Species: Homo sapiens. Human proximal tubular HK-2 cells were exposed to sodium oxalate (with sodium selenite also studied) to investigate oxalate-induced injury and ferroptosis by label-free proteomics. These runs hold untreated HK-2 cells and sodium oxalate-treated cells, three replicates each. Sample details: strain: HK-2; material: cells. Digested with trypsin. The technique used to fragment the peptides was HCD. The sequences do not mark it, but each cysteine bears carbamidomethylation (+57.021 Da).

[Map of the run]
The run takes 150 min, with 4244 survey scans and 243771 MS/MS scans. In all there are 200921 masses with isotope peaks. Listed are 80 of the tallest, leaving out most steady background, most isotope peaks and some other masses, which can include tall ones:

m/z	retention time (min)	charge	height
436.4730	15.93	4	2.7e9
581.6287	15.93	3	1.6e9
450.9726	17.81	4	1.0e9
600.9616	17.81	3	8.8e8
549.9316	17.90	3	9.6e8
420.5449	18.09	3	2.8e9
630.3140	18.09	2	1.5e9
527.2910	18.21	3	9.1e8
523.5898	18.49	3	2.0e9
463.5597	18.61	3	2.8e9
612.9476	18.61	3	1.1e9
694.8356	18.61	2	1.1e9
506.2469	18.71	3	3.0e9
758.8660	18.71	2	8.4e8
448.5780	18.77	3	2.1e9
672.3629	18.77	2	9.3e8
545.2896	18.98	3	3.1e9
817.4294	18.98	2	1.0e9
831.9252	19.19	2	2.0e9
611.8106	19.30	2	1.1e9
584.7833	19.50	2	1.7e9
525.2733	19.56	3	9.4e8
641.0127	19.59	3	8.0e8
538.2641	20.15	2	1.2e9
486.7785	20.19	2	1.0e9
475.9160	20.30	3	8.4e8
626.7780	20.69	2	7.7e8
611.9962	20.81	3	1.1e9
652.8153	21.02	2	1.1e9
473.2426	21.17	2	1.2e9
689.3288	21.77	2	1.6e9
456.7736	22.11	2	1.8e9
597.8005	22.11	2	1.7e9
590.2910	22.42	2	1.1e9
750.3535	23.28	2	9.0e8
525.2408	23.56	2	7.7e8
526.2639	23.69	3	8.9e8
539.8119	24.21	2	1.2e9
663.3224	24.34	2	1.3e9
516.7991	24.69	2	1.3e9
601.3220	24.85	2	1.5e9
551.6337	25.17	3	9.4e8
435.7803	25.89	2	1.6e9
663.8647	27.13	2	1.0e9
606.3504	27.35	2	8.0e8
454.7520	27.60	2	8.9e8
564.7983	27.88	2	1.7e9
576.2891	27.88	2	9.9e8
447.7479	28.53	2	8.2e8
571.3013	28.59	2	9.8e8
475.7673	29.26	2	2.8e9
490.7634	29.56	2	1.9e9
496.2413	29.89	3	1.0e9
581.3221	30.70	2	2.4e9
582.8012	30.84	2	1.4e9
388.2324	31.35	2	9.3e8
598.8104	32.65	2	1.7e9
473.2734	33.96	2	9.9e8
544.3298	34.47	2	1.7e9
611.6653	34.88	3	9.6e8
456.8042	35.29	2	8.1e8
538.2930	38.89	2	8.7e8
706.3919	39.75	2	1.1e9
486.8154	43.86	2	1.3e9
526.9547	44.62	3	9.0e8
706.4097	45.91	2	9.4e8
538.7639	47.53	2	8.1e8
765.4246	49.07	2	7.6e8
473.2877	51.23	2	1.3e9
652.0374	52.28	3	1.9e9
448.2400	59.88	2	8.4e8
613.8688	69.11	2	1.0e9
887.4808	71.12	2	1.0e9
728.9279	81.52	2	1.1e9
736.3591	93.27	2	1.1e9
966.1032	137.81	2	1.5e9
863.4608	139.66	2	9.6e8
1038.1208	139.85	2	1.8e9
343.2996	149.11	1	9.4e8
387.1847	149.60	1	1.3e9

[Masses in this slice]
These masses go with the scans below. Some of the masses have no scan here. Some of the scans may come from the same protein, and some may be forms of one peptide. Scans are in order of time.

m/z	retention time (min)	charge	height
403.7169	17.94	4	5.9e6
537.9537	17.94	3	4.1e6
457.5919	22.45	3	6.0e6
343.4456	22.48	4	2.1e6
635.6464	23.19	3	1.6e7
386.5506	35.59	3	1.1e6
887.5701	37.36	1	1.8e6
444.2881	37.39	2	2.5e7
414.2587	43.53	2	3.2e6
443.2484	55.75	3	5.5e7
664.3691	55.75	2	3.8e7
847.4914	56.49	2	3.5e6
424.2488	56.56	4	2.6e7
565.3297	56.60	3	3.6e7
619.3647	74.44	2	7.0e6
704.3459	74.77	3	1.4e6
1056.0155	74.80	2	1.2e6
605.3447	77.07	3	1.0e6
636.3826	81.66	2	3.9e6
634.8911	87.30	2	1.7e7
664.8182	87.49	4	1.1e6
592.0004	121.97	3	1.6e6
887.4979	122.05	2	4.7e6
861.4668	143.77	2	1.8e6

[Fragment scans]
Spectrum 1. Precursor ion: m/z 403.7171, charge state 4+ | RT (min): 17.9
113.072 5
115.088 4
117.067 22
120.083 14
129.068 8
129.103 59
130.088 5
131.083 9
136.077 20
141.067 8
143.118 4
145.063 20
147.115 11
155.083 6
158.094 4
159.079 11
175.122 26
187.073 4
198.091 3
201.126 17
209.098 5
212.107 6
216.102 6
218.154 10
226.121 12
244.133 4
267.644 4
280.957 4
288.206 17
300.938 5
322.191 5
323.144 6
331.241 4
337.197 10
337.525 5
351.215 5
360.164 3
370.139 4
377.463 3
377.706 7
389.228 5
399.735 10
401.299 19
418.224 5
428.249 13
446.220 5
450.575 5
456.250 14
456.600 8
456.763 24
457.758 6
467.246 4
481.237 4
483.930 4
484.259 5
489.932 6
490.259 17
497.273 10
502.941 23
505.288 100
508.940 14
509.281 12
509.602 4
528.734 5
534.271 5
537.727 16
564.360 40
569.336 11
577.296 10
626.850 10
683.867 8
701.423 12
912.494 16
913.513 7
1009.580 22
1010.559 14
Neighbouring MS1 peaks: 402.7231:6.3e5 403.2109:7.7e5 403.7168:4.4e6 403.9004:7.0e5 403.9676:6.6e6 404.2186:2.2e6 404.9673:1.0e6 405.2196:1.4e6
Proposed peptides:
1) SGTNDKPGGPHYILR (0.99)
Protein: Delta-1-pyrroline-5-carboxylate dehydrogenase, mitochondrial (ALDH4A1, P30038)
Assignments: 117.067 [a(2)]; 131.083 [internal-GT-CO]; 136.077 [Y immonium]; 141.067 [internal-GT-H2O]; 145.063 [b(2)]; 155.083 [internal-PG]; 158.094 [y(1)-NH3]; 159.079 [internal-GT]; 175.122 [y(1)]; 198.091 [internal-TN-H2O]; 212.107 [internal-PGG]; 216.102 [internal-TN]; 244.133 [internal-DK]; 288.206 [y(2)]; 337.197 [y(9)+++]; 351.215 [y(5)++]; 399.735 [y(6)++]; 401.299 [y(3)]; 428.249 [y(7)++]; 446.220 [internal-PGGPH]; 456.250 [y(12)+++]; 456.763 [y(8)++]; 489.932 [y(13)+++]; 505.288 [y(9)++]; 508.940 [y(14)+++]; 564.360 [y(4)]; 569.336 [y(10)++]; 626.850 [y(11)++]; 683.867 [y(12)++]; 701.423 [y(5)]; 912.494 [y(8)]; 1009.580 [y(9)]

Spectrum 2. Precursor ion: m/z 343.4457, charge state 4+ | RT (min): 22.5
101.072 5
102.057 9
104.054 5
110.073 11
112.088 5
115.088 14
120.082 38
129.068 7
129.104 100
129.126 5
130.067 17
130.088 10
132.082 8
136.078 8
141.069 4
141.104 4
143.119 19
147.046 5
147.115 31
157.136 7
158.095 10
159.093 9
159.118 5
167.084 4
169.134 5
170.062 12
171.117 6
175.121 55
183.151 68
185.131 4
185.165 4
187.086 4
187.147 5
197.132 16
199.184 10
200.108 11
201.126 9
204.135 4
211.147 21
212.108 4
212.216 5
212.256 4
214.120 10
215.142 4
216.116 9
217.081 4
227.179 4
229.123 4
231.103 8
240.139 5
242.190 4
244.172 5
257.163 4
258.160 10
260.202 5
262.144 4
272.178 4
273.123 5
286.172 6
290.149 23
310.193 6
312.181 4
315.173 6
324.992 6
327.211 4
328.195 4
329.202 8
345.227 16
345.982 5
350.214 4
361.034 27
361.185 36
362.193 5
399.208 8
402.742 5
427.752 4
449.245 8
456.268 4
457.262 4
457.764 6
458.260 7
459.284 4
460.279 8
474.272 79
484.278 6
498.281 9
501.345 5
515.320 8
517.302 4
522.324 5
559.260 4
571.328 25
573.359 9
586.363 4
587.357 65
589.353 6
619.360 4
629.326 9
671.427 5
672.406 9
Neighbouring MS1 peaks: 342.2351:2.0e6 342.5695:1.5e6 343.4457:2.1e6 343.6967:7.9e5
Proposed peptides:
1) KEWDLKPIADR (0.99)
Protein: Delta-1-pyrroline-5-carboxylate dehydrogenase, mitochondrial (ALDH4A1, P30038)
Assignments: 102.057 [E immonium]; 112.088 [R-NH3 immonium]; 158.095 [y(1)-NH3]; 159.093 [W immonium]; 175.121 [y(1)]; 229.123 [y(4)-NH3++]; 240.139 [b(2)-H2O]; 273.123 [y(2)-NH3]; 286.172 [y(5)++]; 290.149 [y(2)]; 350.214 [y(6)++]; 361.185 [y(3)]; 449.245 [b(7)++]; 456.268 [y(4)-H2O]; 474.272 [y(4)]; 559.260 [b(4)]; 571.328 [y(5)]

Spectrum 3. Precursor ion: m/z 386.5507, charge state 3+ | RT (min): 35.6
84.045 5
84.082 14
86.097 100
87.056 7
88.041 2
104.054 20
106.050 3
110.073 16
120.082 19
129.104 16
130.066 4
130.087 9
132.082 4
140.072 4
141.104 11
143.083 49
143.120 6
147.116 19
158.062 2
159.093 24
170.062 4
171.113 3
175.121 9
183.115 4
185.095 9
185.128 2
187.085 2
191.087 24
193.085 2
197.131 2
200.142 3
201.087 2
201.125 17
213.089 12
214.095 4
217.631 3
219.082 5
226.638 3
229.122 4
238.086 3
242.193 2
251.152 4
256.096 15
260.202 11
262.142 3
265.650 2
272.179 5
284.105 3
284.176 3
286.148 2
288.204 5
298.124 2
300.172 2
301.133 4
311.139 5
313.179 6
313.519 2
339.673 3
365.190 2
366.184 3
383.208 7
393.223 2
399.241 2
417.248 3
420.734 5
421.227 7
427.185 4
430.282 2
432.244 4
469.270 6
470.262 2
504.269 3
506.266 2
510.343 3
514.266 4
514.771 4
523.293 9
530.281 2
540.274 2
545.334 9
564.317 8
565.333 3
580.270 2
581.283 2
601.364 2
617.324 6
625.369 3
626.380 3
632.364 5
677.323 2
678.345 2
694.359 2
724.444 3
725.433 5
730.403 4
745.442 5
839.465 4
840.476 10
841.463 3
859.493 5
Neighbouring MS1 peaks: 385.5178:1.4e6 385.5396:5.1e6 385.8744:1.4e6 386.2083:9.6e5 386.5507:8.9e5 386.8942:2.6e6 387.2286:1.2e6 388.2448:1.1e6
Proposed peptides:
1) IWQLSHFAR (0.40)
Protein: 3-hydroxy-3-methylglutaryl-coenzyme A reductase (HMGCR, P04035), if the peptide is right
Assignments: 84.045 [Q-NH3 immonium]; 86.097 [L/I immonium]; 110.073 [H immonium]; 120.082 [F immonium]; 159.093 [W immonium]; 175.121 [y(1)]; 265.650 [y(4)++]; 272.179 [a(2)]; 300.172 [b(2)]; 383.208 [b(6)++]; 393.223 [y(3)]; 420.734 [y(7)-H2O++]; 421.227 [y(7)-NH3++]; 514.266 [y(8)-NH3++]; 514.771 [y(8)-NH3++ 13C]; 523.293 [b(4)-H2O]; 530.281 [y(4)]; 617.324 [y(5)]; 730.403 [y(6)]

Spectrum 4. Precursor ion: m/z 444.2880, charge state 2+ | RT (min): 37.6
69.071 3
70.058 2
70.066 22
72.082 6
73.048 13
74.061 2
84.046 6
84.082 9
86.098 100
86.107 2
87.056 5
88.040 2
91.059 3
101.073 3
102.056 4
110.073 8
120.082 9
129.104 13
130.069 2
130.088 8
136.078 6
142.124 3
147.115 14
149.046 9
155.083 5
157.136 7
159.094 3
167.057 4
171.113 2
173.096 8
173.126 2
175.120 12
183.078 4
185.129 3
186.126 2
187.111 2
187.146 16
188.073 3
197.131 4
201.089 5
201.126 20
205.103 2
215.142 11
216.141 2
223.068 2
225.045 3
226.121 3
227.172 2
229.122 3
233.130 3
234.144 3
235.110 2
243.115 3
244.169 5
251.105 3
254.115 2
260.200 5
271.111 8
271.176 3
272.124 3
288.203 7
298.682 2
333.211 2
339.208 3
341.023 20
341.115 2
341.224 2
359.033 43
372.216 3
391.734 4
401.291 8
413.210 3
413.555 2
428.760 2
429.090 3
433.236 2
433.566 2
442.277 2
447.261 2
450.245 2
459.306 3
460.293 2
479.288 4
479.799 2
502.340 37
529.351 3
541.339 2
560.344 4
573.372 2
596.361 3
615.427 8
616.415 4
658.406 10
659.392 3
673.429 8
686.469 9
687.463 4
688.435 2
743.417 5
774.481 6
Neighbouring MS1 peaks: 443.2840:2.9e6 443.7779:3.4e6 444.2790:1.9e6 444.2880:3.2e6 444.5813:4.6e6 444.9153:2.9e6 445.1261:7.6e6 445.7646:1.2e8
Proposed peptides:
1) ITLLNVSK (0.95)
Protein: Large ribosomal subunit protein uL4 (RPL4, P36578)
Assignments: 72.082 [V immonium]; 74.061 [T immonium]; 84.082 [K-NH3 immonium]; 86.098 [L/I immonium]; 87.056 [N immonium]; 129.104 [y(1)-H2O]; 130.088 [y(1)-NH3]; 147.115 [y(1)]; 187.146 [a(2)]; 197.131 [b(2)-H2O]; 215.142 [b(2)]; 234.144 [y(2)]; 333.211 [y(3)]; 341.224 [internal-LLN]; 447.261 [y(4)]; 560.344 [y(5)]; 673.429 [y(6)]; 774.481 [y(7)]

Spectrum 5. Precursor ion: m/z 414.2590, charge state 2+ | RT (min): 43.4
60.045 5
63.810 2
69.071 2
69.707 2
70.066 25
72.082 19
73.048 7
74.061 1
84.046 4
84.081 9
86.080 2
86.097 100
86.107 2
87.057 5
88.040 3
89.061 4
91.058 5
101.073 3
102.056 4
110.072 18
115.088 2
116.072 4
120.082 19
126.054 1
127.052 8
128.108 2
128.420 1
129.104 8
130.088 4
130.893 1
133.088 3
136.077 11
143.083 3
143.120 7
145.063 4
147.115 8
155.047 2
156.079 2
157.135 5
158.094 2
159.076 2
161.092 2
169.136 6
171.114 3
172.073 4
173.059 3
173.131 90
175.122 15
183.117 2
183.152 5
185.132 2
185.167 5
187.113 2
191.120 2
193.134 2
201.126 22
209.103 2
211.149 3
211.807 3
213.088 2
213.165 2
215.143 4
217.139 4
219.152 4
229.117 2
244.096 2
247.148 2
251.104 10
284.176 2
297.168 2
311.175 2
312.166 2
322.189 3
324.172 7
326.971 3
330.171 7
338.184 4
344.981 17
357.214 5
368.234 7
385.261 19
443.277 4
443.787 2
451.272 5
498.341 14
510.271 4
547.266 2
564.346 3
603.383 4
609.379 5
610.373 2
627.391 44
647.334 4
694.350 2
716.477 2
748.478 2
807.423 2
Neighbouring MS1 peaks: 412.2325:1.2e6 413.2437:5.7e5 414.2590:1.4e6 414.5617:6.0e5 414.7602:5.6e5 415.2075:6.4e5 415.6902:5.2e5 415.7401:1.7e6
Proposed peptides:
1) SIEIPLR (0.85)
Protein: RNA polymerase-associated protein CTR9 homolog (CTR9, Q6PD62)
Assignments: 60.045 [a(1)]; 70.066 [P immonium]; 84.046 [E-H2O immonium]; 86.097 [L/I immonium]; 102.056 [E immonium]; 158.094 [y(1)-NH3]; 173.131 [a(2)]; 175.122 [y(1)]; 183.117 [b(2)-H2O]; 183.152 [internal-IP-CO]; 201.126 [b(2)]; 211.149 [internal-IP]; 330.171 [b(3)]; 368.234 [y(3)-NH3]; 385.261 [y(3)]; 498.341 [y(4)]; 609.379 [y(5)-H2O]; 627.391 [y(5)]

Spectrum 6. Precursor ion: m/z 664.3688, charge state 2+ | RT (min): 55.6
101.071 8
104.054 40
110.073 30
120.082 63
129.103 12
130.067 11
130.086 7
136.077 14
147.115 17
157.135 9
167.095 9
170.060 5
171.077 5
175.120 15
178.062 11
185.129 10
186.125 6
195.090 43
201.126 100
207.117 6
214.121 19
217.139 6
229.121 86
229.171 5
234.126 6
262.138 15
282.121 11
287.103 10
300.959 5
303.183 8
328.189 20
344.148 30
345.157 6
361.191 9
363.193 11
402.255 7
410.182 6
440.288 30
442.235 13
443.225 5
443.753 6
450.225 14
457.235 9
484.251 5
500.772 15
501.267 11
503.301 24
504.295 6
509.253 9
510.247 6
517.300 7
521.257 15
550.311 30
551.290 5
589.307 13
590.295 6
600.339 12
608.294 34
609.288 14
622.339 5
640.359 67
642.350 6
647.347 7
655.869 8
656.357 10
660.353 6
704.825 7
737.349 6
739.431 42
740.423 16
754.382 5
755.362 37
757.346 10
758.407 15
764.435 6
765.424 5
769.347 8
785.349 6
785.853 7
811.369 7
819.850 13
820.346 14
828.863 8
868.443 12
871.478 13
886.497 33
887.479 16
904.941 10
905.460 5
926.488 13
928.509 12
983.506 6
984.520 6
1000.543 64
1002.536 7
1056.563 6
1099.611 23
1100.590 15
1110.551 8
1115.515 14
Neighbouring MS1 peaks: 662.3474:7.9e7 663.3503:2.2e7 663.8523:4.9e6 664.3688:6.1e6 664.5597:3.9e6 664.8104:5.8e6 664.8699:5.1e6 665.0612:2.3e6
Proposed peptides:
1) DIVNFVHTNLR (0.99)
Protein: Large ribosomal subunit protein uL4 (RPL4, P36578)
Assignments: 110.073 [H immonium]; 120.082 [F immonium]; 175.120 [y(1)]; 186.125 [internal-VN-CO]; 201.126 [a(2)]; 214.121 [internal-VN]; 229.121 [b(2)]; 328.189 [b(3)]; 361.191 [internal-VNF]; 402.255 [y(3)]; 442.235 [b(4)]; 443.753 [y(7)++]; 500.772 [y(8)++]; 503.301 [y(4)]; 550.311 [y(9)++]; 589.307 [b(5)]; 622.339 [y(5)-H2O]; 640.359 [y(5)]; 739.431 [y(6)]; 886.497 [y(7)]; 926.488 [b(8)]; 983.506 [y(8)-NH3]; 1000.543 [y(8)]; 1099.611 [y(9)]

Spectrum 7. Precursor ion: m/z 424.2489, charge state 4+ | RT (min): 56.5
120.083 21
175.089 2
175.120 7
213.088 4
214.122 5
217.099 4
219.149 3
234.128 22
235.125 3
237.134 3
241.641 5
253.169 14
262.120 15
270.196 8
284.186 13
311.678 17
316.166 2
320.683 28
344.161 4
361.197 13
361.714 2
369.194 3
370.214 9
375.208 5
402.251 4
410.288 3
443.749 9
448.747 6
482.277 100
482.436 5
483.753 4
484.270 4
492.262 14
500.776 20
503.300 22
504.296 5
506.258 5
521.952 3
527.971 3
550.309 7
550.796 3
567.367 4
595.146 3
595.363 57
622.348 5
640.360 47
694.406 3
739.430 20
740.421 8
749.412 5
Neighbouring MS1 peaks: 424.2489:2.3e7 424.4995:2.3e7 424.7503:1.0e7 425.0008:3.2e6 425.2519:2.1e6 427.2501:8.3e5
Against scan 6, this peptide measures about 366.24 Da heavier. Shared peaks include that scan's y(1), y(3), y(4), y(5), y(6), y(7)++, y(8)++ and y(9)++. Shifted by that mass: that scan's b(2) to 595.363 (b(5) here).
Proposed peptides:
1) IRPDIVNFVHTNLR (0.99)
Protein: Large ribosomal subunit protein uL4 (RPL4, P36578)
Assignments: 120.083 [F immonium]; 175.120 [y(1)]; 213.088 [internal-PD]; 214.122 [y(5)+++]; 234.128 [internal-NF-CO]; 241.641 [b(4)++]; 253.169 [b(2)-NH3]; 262.120 [internal-NF]; 270.196 [b(2)]; 311.678 [y(5)-H2O++]; 320.683 [y(5)++]; 369.194 [internal-RPD]; 370.214 [y(6)++]; 402.251 [y(3)]; 443.749 [y(7)++]; 482.277 [b(4)]; 492.262 [y(8)-NH3++]; 500.776 [y(8)++]; 503.300 [y(4)]; 550.309 [y(9)++]; 567.367 [a(5)]; 595.363 [b(5)]; 622.348 [y(5)-H2O]; 640.360 [y(5)]; 739.430 [y(6)]

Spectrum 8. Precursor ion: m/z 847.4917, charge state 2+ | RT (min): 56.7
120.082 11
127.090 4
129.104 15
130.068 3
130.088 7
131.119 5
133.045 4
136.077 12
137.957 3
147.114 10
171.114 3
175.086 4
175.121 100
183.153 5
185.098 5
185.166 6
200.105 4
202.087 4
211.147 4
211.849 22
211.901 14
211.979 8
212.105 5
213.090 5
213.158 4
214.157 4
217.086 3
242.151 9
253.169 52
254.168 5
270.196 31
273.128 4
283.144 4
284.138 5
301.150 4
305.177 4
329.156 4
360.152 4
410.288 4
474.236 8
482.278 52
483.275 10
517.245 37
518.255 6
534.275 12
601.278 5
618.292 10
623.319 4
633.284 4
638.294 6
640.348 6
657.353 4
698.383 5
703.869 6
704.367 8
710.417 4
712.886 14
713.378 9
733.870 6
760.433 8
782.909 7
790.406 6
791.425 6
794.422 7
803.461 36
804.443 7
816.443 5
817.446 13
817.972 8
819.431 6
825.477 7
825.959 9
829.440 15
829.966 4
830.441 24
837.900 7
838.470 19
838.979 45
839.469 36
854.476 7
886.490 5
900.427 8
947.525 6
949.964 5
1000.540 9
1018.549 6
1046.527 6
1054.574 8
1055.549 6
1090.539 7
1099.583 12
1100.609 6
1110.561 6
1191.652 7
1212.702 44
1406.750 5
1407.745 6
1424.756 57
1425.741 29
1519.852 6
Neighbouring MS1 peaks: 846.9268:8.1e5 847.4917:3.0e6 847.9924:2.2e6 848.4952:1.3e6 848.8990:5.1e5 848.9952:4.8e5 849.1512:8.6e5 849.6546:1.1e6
The same neutral mass as scan 7, in a different charge state and at about the same time. The peaks in common include scan 7's b(2), b(4), y(1) and y(5).
Proposed peptides:
1) IRPDIVNFVHTNLR (0.99)
Protein: Large ribosomal subunit protein uL4 (RPL4, P36578)
Assignments: 120.082 [F immonium]; 175.121 [y(1)]; 185.166 [internal-IV-CO]; 213.158 [internal-IV]; 253.169 [b(2)-NH3]; 270.196 [b(2)]; 482.278 [b(4)]; 623.319 [y(5)-NH3]; 640.348 [y(5)]; 703.869 [b(12)++]; 704.367 [y(12)-NH3++]; 712.886 [y(12)++]; 760.433 [b(13)++]; 838.470 [precursor-H2O++]; 838.979 [precursor-NH3++]; 886.490 [y(7)]; 1000.540 [y(8)]; 1099.583 [y(9)]; 1191.652 [b(10)]; 1212.702 [y(10)]; 1406.750 [b(12)]; 1407.745 [y(12)-NH3]; 1424.756 [y(12)]; 1519.852 [b(13)]

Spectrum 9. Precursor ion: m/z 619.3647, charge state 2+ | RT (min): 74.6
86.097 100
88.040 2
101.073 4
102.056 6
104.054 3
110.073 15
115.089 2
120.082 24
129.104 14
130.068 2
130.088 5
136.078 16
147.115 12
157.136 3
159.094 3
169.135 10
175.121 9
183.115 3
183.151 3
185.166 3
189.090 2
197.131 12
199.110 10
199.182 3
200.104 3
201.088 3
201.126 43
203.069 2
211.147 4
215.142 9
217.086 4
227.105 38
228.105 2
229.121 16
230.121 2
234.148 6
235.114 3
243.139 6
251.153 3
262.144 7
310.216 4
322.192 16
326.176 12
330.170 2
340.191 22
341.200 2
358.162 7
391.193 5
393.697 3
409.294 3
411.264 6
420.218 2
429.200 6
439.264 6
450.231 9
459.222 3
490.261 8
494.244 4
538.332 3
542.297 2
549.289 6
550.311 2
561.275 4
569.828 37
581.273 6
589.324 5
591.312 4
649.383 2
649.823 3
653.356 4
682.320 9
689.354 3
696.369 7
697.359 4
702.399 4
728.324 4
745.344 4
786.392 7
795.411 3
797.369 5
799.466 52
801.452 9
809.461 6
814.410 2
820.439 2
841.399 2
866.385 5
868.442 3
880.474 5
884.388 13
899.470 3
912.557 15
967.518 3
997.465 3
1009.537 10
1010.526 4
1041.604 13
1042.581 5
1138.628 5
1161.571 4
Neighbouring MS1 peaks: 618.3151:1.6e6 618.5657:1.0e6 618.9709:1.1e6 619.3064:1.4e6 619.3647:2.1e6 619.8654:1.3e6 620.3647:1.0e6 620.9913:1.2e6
Proposed peptides:
1) VPELPLVVEDK (0.99)
Protein: Large ribosomal subunit protein uL4 (RPL4, P36578)
Assignments: 86.097 [L/I immonium]; 88.040 [D immonium]; 102.056 [E immonium]; 129.104 [y(1)-H2O]; 130.088 [y(1)-NH3]; 147.115 [y(1)]; 169.135 [a(2)]; 197.131 [b(2)]; 262.144 [y(2)]; 310.216 [internal-PLV]; 326.176 [b(3)]; 340.191 [internal-PEL]; 391.193 [y(3)]; 411.264 [a(4)]; 439.264 [b(4)]; 490.261 [y(4)]; 538.332 [internal-PLVVE]; 569.828 [y(10)++]; 589.324 [y(5)]; 649.383 [b(6)]; 653.356 [internal-PLVVED]; 702.399 [y(6)]; 799.466 [y(7)]; 912.557 [y(8)]; 1041.604 [y(9)]; 1138.628 [y(10)]

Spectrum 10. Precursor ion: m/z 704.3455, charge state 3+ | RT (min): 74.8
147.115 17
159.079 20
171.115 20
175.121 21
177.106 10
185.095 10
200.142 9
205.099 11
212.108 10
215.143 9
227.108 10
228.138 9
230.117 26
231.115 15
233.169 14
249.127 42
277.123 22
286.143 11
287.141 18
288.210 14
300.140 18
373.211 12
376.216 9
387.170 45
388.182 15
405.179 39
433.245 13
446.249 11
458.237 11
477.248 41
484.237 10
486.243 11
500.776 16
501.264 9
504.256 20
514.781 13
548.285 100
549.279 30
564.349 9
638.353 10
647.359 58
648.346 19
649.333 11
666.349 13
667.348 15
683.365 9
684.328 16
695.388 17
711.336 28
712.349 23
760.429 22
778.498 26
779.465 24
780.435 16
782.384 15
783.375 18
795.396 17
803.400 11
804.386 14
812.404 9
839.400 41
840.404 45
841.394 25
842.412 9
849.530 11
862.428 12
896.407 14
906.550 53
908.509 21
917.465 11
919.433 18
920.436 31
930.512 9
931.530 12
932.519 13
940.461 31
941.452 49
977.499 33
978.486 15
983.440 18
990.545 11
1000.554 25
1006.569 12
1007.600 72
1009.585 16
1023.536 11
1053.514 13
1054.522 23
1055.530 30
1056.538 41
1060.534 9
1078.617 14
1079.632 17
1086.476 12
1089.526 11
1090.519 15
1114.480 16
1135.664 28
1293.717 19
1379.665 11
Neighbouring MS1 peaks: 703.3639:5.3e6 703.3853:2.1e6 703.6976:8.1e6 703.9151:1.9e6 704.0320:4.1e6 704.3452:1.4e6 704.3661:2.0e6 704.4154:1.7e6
Proposed peptides:
1) EFQVPMATTEGCLVASTNR (0.99)
Protein: 3-hydroxy-3-methylglutaryl-coenzyme A reductase (HMGCR, P04035)
Assignments: 175.121 [y(1)]; 230.117 [y(4)-H2O++]; 249.127 [a(2)]; 277.123 [b(2)]; 300.140 [internal-PMA]; 387.170 [b(3)-H2O]; 405.179 [b(3)]; 477.248 [y(4)]; 486.243 [b(4)-H2O]; 504.256 [b(4)]; 548.285 [y(5)]; 647.359 [y(6)]; 760.429 [y(7)]; 795.396 [y(15)-H2O++]; 803.400 [b(7)]; 804.386 [y(15)++]; 977.499 [y(9)]; 1089.526 [y(10)-NH3]; 1379.665 [y(13)]

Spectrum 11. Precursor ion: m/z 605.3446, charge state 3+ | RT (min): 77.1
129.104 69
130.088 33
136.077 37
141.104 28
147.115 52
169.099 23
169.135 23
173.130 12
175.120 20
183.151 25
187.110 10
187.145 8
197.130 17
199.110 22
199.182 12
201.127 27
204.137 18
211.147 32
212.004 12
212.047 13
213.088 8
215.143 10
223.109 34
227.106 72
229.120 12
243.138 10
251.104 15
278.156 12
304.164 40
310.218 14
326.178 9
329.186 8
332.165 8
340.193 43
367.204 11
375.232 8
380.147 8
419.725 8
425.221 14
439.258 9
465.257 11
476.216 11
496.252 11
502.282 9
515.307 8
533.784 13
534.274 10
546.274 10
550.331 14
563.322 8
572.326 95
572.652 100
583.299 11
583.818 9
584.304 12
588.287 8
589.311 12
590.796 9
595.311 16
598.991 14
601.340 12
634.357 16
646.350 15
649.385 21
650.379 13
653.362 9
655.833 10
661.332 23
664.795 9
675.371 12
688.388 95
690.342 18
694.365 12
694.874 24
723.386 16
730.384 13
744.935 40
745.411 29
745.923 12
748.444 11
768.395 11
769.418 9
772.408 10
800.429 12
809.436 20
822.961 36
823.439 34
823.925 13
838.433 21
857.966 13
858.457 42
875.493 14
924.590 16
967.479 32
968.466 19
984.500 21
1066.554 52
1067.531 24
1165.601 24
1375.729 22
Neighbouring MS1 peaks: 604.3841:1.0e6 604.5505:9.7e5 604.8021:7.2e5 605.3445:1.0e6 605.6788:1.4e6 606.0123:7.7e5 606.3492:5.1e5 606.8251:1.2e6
Relative to scan 9, the neutral mass is about 576.30 Da heavier. Shared peaks include scan 9's b(2), b(3), b(4), b(6) and y(1). Shifted by that mass, divided by the ion's charge: that scan's y(2) to 838.433 (y(7) here), y(3) to 967.479 (y(8) here), y(4) to 1066.554 (y(9) here), y(5) to 1165.601 (y(10) here), y(10)++ to 857.966 (y(15)++ here).
Proposed peptides:
1) VPELPLVVEDKVEGYK (0.99)
Protein: Large ribosomal subunit protein uL4 (RPL4, P36578)
Assignments: 129.104 [y(1)-H2O]; 130.088 [y(1)-NH3]; 136.077 [Y immonium]; 147.115 [y(1)]; 169.135 [a(2)]; 197.130 [b(2)]; 326.178 [b(3)]; 367.204 [y(3)]; 419.725 [y(7)++]; 439.258 [b(4)]; 496.252 [y(4)]; 533.784 [y(9)++]; 550.331 [internal-PELPL]; 583.299 [y(10)++]; 595.311 [y(5)]; 601.340 [b(11)-H2O++]; 649.385 [b(6)]; 688.388 [y(12)++]; 744.935 [y(13)++]; 800.429 [y(14)-H2O++]; 809.436 [y(14)++]; 838.433 [y(7)]; 857.966 [y(15)++]; 967.479 [y(8)]; 1066.554 [y(9)]; 1165.601 [y(10)]; 1375.729 [y(12)]

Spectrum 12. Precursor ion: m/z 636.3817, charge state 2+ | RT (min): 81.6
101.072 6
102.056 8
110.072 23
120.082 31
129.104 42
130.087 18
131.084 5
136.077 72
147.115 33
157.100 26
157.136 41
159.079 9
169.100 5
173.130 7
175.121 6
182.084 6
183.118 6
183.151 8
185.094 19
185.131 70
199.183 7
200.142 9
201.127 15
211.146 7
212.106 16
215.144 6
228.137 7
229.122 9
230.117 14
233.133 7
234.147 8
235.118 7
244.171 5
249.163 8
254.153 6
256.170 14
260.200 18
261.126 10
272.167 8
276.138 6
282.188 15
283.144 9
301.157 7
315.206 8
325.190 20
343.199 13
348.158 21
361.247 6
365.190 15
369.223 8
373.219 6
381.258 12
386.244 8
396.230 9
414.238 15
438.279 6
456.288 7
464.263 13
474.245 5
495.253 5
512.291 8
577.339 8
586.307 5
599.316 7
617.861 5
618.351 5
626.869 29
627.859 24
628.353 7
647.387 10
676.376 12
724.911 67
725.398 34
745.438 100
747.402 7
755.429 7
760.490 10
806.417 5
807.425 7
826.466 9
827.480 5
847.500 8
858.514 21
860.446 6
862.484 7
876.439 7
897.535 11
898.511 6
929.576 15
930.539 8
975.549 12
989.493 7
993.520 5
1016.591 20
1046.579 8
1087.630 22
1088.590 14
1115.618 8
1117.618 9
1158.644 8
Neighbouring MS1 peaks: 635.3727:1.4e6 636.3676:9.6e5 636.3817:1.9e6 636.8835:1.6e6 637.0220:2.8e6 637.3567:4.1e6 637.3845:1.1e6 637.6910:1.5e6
Proposed peptides:
1) LAASALPALVMSK (0.99)
Protein: Large ribosomal subunit protein uL4 (RPL4, P36578)
Assignments: 129.104 [y(1)-H2O]; 130.087 [y(1)-NH3]; 147.115 [y(1)]; 157.136 [a(2)]; 185.131 [b(2)]; 212.106 [internal-AAS-H2O]; 230.117 [internal-AAS]; 234.147 [y(2)]; 256.170 [b(3)]; 315.206 [a(4)]; 325.190 [b(4)-H2O]; 343.199 [b(4)]; 348.158 [y(3)-NH3]; 365.190 [y(3)]; 373.219 [y(7)++]; 386.244 [a(5)]; 396.230 [b(5)-H2O]; 414.238 [b(5)]; 464.263 [y(4)]; 577.339 [y(5)]; 627.859 [precursor-NH3++]; 745.438 [y(7)]; 858.514 [y(8)]; 929.576 [y(9)]; 1016.591 [y(10)]; 1087.630 [y(11)]; 1158.644 [y(12)]

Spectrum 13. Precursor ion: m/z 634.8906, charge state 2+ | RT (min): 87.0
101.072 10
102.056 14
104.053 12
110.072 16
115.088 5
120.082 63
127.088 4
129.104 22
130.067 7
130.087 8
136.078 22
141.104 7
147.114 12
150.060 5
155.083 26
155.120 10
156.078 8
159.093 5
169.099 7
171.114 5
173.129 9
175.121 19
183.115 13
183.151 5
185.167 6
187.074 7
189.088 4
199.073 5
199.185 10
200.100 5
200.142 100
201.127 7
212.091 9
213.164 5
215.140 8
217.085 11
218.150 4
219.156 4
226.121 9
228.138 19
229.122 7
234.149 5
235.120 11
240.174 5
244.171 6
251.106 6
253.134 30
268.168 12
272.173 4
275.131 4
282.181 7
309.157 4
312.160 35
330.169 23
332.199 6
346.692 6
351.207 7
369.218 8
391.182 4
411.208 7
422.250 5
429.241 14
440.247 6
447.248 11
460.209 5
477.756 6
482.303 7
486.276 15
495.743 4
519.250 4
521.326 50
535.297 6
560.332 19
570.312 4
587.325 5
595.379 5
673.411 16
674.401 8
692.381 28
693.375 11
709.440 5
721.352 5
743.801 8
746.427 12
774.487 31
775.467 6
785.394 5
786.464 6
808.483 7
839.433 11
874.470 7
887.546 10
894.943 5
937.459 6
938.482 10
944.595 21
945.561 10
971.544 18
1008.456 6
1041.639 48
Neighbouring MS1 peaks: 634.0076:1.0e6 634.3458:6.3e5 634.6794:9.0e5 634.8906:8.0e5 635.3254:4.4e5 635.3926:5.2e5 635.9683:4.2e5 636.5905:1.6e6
Relative to scan 4, the neutral mass is about 381.21 Da heavier. Shared peaks include that scan's y(1), y(2), y(5) and y(7).
Proposed peptides:
1) NIPGITLLNVSK (0.99)
Protein: Large ribosomal subunit protein uL4 (RPL4, P36578)
Assignments: 129.104 [y(1)-H2O]; 130.087 [y(1)-NH3]; 147.114 [y(1)]; 200.142 [a(2)]; 228.138 [b(2)]; 234.149 [y(2)]; 268.168 [internal-IPG]; 369.218 [internal-PGIT]; 429.241 [y(4)-H2O]; 447.248 [y(4)]; 482.303 [internal-PGITL]; 521.326 [y(10)++]; 560.332 [y(5)]; 673.411 [y(6)]; 709.440 [b(7)]; 774.487 [y(7)]; 887.546 [y(8)]; 944.595 [y(9)]; 1041.639 [y(10)]

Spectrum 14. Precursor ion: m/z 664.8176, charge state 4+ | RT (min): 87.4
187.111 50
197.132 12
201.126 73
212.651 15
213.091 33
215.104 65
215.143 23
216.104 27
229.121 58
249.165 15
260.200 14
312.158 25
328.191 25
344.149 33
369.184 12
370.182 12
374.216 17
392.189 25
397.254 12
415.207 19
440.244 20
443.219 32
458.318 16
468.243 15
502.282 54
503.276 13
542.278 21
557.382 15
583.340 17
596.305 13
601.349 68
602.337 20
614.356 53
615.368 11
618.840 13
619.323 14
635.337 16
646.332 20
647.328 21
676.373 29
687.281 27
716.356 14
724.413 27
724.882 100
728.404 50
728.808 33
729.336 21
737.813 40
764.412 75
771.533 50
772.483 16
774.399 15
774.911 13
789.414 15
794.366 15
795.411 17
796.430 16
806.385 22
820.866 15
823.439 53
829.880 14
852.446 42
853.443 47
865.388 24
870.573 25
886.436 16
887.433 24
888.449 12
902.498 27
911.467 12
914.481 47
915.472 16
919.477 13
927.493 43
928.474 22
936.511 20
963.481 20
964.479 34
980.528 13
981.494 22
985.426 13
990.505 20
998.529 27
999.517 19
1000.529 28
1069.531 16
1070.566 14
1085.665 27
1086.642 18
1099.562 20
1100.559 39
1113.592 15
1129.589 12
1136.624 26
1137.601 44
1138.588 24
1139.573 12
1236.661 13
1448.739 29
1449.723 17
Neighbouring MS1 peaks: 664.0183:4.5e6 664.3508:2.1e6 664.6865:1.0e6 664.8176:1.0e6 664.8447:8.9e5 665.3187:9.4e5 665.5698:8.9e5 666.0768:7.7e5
Proposed peptides:
1) DHEKDQMTCLDTLAAYYVQQAR (0.90)
Protein: RNA polymerase-associated protein CTR9 homolog (CTR9, Q6PD62)
Assignments: 374.216 [y(3)]; 502.282 [y(4)]; 601.349 [y(5)]; 687.281 [b(11)++]; 728.808 [b(12)-H2O++]; 737.813 [b(12)++]; 764.412 [y(6)]; 820.866 [b(14)-H2O++]; 829.880 [b(14)++]; 865.388 [b(15)++]; 927.493 [y(7)]; 981.494 [y(8)-NH3]; 985.426 [b(8)]; 998.529 [y(8)]; 1069.531 [y(9)]

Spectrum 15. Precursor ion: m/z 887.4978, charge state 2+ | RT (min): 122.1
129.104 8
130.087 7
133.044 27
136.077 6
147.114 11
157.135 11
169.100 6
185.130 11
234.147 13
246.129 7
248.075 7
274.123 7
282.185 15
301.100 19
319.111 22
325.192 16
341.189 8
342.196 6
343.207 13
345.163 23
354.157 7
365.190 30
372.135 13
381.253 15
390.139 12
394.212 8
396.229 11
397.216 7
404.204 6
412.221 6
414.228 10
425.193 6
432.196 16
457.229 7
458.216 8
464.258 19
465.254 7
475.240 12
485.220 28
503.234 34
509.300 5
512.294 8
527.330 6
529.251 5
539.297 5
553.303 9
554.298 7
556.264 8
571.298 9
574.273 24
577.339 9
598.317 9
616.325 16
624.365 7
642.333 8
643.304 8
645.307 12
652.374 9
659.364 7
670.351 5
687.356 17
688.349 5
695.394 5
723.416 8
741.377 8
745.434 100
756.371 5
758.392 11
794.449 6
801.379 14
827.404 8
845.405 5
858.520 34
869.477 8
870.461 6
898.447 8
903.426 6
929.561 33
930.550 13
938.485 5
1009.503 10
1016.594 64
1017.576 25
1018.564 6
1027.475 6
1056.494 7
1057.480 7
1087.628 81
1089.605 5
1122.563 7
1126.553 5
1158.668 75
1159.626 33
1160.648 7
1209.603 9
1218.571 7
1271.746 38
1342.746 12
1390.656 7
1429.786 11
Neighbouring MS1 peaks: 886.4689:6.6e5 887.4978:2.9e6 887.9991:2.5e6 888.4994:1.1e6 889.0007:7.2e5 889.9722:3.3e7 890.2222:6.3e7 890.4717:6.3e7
Relative to scan 12, the neutral mass is about 502.23 Da heavier. Recurring here: that scan's y(4), y(5), y(7), y(8), y(9), y(10), y(11) and y(12). Shifted by that mass: that scan's b(2) to 687.356 (b(7) here), b(3) to 758.392 (b(8) here).
Proposed peptides:
1) AICSALAASALPALVMSK (0.99)
Protein: Large ribosomal subunit protein uL4 (RPL4, P36578)
Assignments: 129.104 [y(1)-H2O]; 130.087 [y(1)-NH3]; 133.044 [C(cam) immonium]; 147.114 [y(1)]; 157.135 [a(2)]; 169.100 [internal-PA]; 185.130 [b(2)]; 234.147 [y(2)]; 246.129 [internal-IC-CO]; 248.075 [internal-CS]; 274.123 [internal-IC]; 282.185 [internal-ALP]; 301.100 [internal-CSA-H2O]; 319.111 [internal-CSA]; 345.163 [b(3)]; 365.190 [y(3)]; 381.253 [internal-PALV]; 432.196 [b(4)]; 464.258 [y(4)]; 475.240 [a(5)]; 485.220 [b(5)-H2O]; 503.234 [b(5)]; 512.294 [internal-PALVM]; 577.339 [y(5)]; 598.317 [b(6)-H2O]; 616.325 [b(6)]; 659.364 [a(7)]; 687.356 [b(7)]; 745.434 [y(7)]; 758.392 [b(8)]; 858.520 [y(8)]; 898.447 [b(10)-H2O]; 929.561 [y(9)]; 1016.594 [y(10)]; 1087.628 [y(11)]; 1158.668 [y(12)]; 1271.746 [y(13)]

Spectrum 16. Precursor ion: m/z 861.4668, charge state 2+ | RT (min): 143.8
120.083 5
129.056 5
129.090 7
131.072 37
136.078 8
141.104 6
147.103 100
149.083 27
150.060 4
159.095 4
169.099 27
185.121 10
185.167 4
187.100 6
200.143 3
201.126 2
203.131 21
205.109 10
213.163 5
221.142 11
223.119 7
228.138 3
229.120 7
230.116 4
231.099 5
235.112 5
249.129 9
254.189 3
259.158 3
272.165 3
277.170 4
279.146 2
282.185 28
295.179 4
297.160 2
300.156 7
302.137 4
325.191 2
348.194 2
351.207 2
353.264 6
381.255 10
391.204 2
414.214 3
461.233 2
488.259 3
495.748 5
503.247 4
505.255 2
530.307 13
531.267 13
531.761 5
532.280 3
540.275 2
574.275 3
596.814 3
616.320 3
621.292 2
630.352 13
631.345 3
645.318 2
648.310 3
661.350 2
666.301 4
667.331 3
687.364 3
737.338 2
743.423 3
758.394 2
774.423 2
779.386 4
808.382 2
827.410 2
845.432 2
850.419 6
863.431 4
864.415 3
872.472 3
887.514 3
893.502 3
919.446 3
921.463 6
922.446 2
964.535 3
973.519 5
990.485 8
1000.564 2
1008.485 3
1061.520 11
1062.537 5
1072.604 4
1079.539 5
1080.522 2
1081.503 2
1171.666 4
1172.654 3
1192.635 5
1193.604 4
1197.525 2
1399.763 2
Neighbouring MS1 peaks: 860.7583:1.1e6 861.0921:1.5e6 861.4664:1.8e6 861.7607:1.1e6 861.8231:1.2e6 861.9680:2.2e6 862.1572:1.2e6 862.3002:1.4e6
Proposed peptides:
1) YAICSALAASALPALVM (0.90)
Protein: Large ribosomal subunit protein uL4 (RPL4, P36578)
Assignments: 136.078 [Y immonium]; 150.060 [y(1)]; 235.112 [b(2)]; 249.129 [y(2)]; 348.194 [b(3)]; 530.307 [y(5)]; 666.301 [b(6)]; 779.386 [b(7)]; 850.419 [b(8)]; 921.463 [b(9)]; 990.485 [b(10)-H2O]; 1008.485 [b(10)]; 1061.520 [b(11)-H2O]; 1079.539 [b(11)]; 1192.635 [b(12)]

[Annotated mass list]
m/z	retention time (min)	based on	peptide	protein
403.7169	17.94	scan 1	SGTNDKPGGPHYILR	ALDH4A1
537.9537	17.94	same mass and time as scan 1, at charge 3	SGTNDKPGGPHYILR	ALDH4A1
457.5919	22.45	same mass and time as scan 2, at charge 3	KEWDLKPIADR	ALDH4A1
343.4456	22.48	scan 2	KEWDLKPIADR	ALDH4A1
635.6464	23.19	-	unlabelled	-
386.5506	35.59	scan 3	IWQLSHFAR (only a guess)	HMGCR, if the peptide is right
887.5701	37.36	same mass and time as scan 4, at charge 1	ITLLNVSK	RPL4
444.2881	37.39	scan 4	ITLLNVSK	RPL4
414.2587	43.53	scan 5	SIEIPLR	CTR9
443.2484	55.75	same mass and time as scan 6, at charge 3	DIVNFVHTNLR	RPL4
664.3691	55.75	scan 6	DIVNFVHTNLR	RPL4
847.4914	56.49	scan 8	IRPDIVNFVHTNLR	RPL4
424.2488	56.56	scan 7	IRPDIVNFVHTNLR	RPL4
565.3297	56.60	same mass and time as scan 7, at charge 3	IRPDIVNFVHTNLR	RPL4
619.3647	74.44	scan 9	VPELPLVVEDK	RPL4
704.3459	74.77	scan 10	EFQVPMATTEGCLVASTNR	HMGCR
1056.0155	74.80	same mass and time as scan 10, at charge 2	EFQVPMATTEGCLVASTNR	HMGCR
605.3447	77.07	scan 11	VPELPLVVEDKVEGYK	RPL4
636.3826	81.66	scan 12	LAASALPALVMSK	RPL4
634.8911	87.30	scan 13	NIPGITLLNVSK	RPL4
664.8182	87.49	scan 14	DHEKDQMTCLDTLAAYYVQQAR	CTR9
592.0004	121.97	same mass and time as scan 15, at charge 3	AICSALAASALPALVMSK	RPL4
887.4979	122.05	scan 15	AICSALAASALPALVMSK	RPL4
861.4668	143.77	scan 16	YAICSALAASALPALVM	RPL4

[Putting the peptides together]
- Scans 1 and 2: 2 peptides of Delta-1-pyrroline-5-carboxylate dehydrogenase, mitochondrial (ALDH4A1, P30038). These scans cover residues 114-124 and 526-540 of its 563 residues.
- Scans 4, 6, 7, 8, 9, 11, 12, 13, 15 and 16: 9 peptides of Large ribosomal subunit protein uL4 (RPL4, P36578). These scans cover residues 32-45, 122-140, 147-162 and 223-234 of its 427 residues.
- Scans 5 and 14: 2 peptides of RNA polymerase-associated protein CTR9 homolog (CTR9, Q6PD62). These scans cover residues 5-11 and 77-98 of its 1173 residues.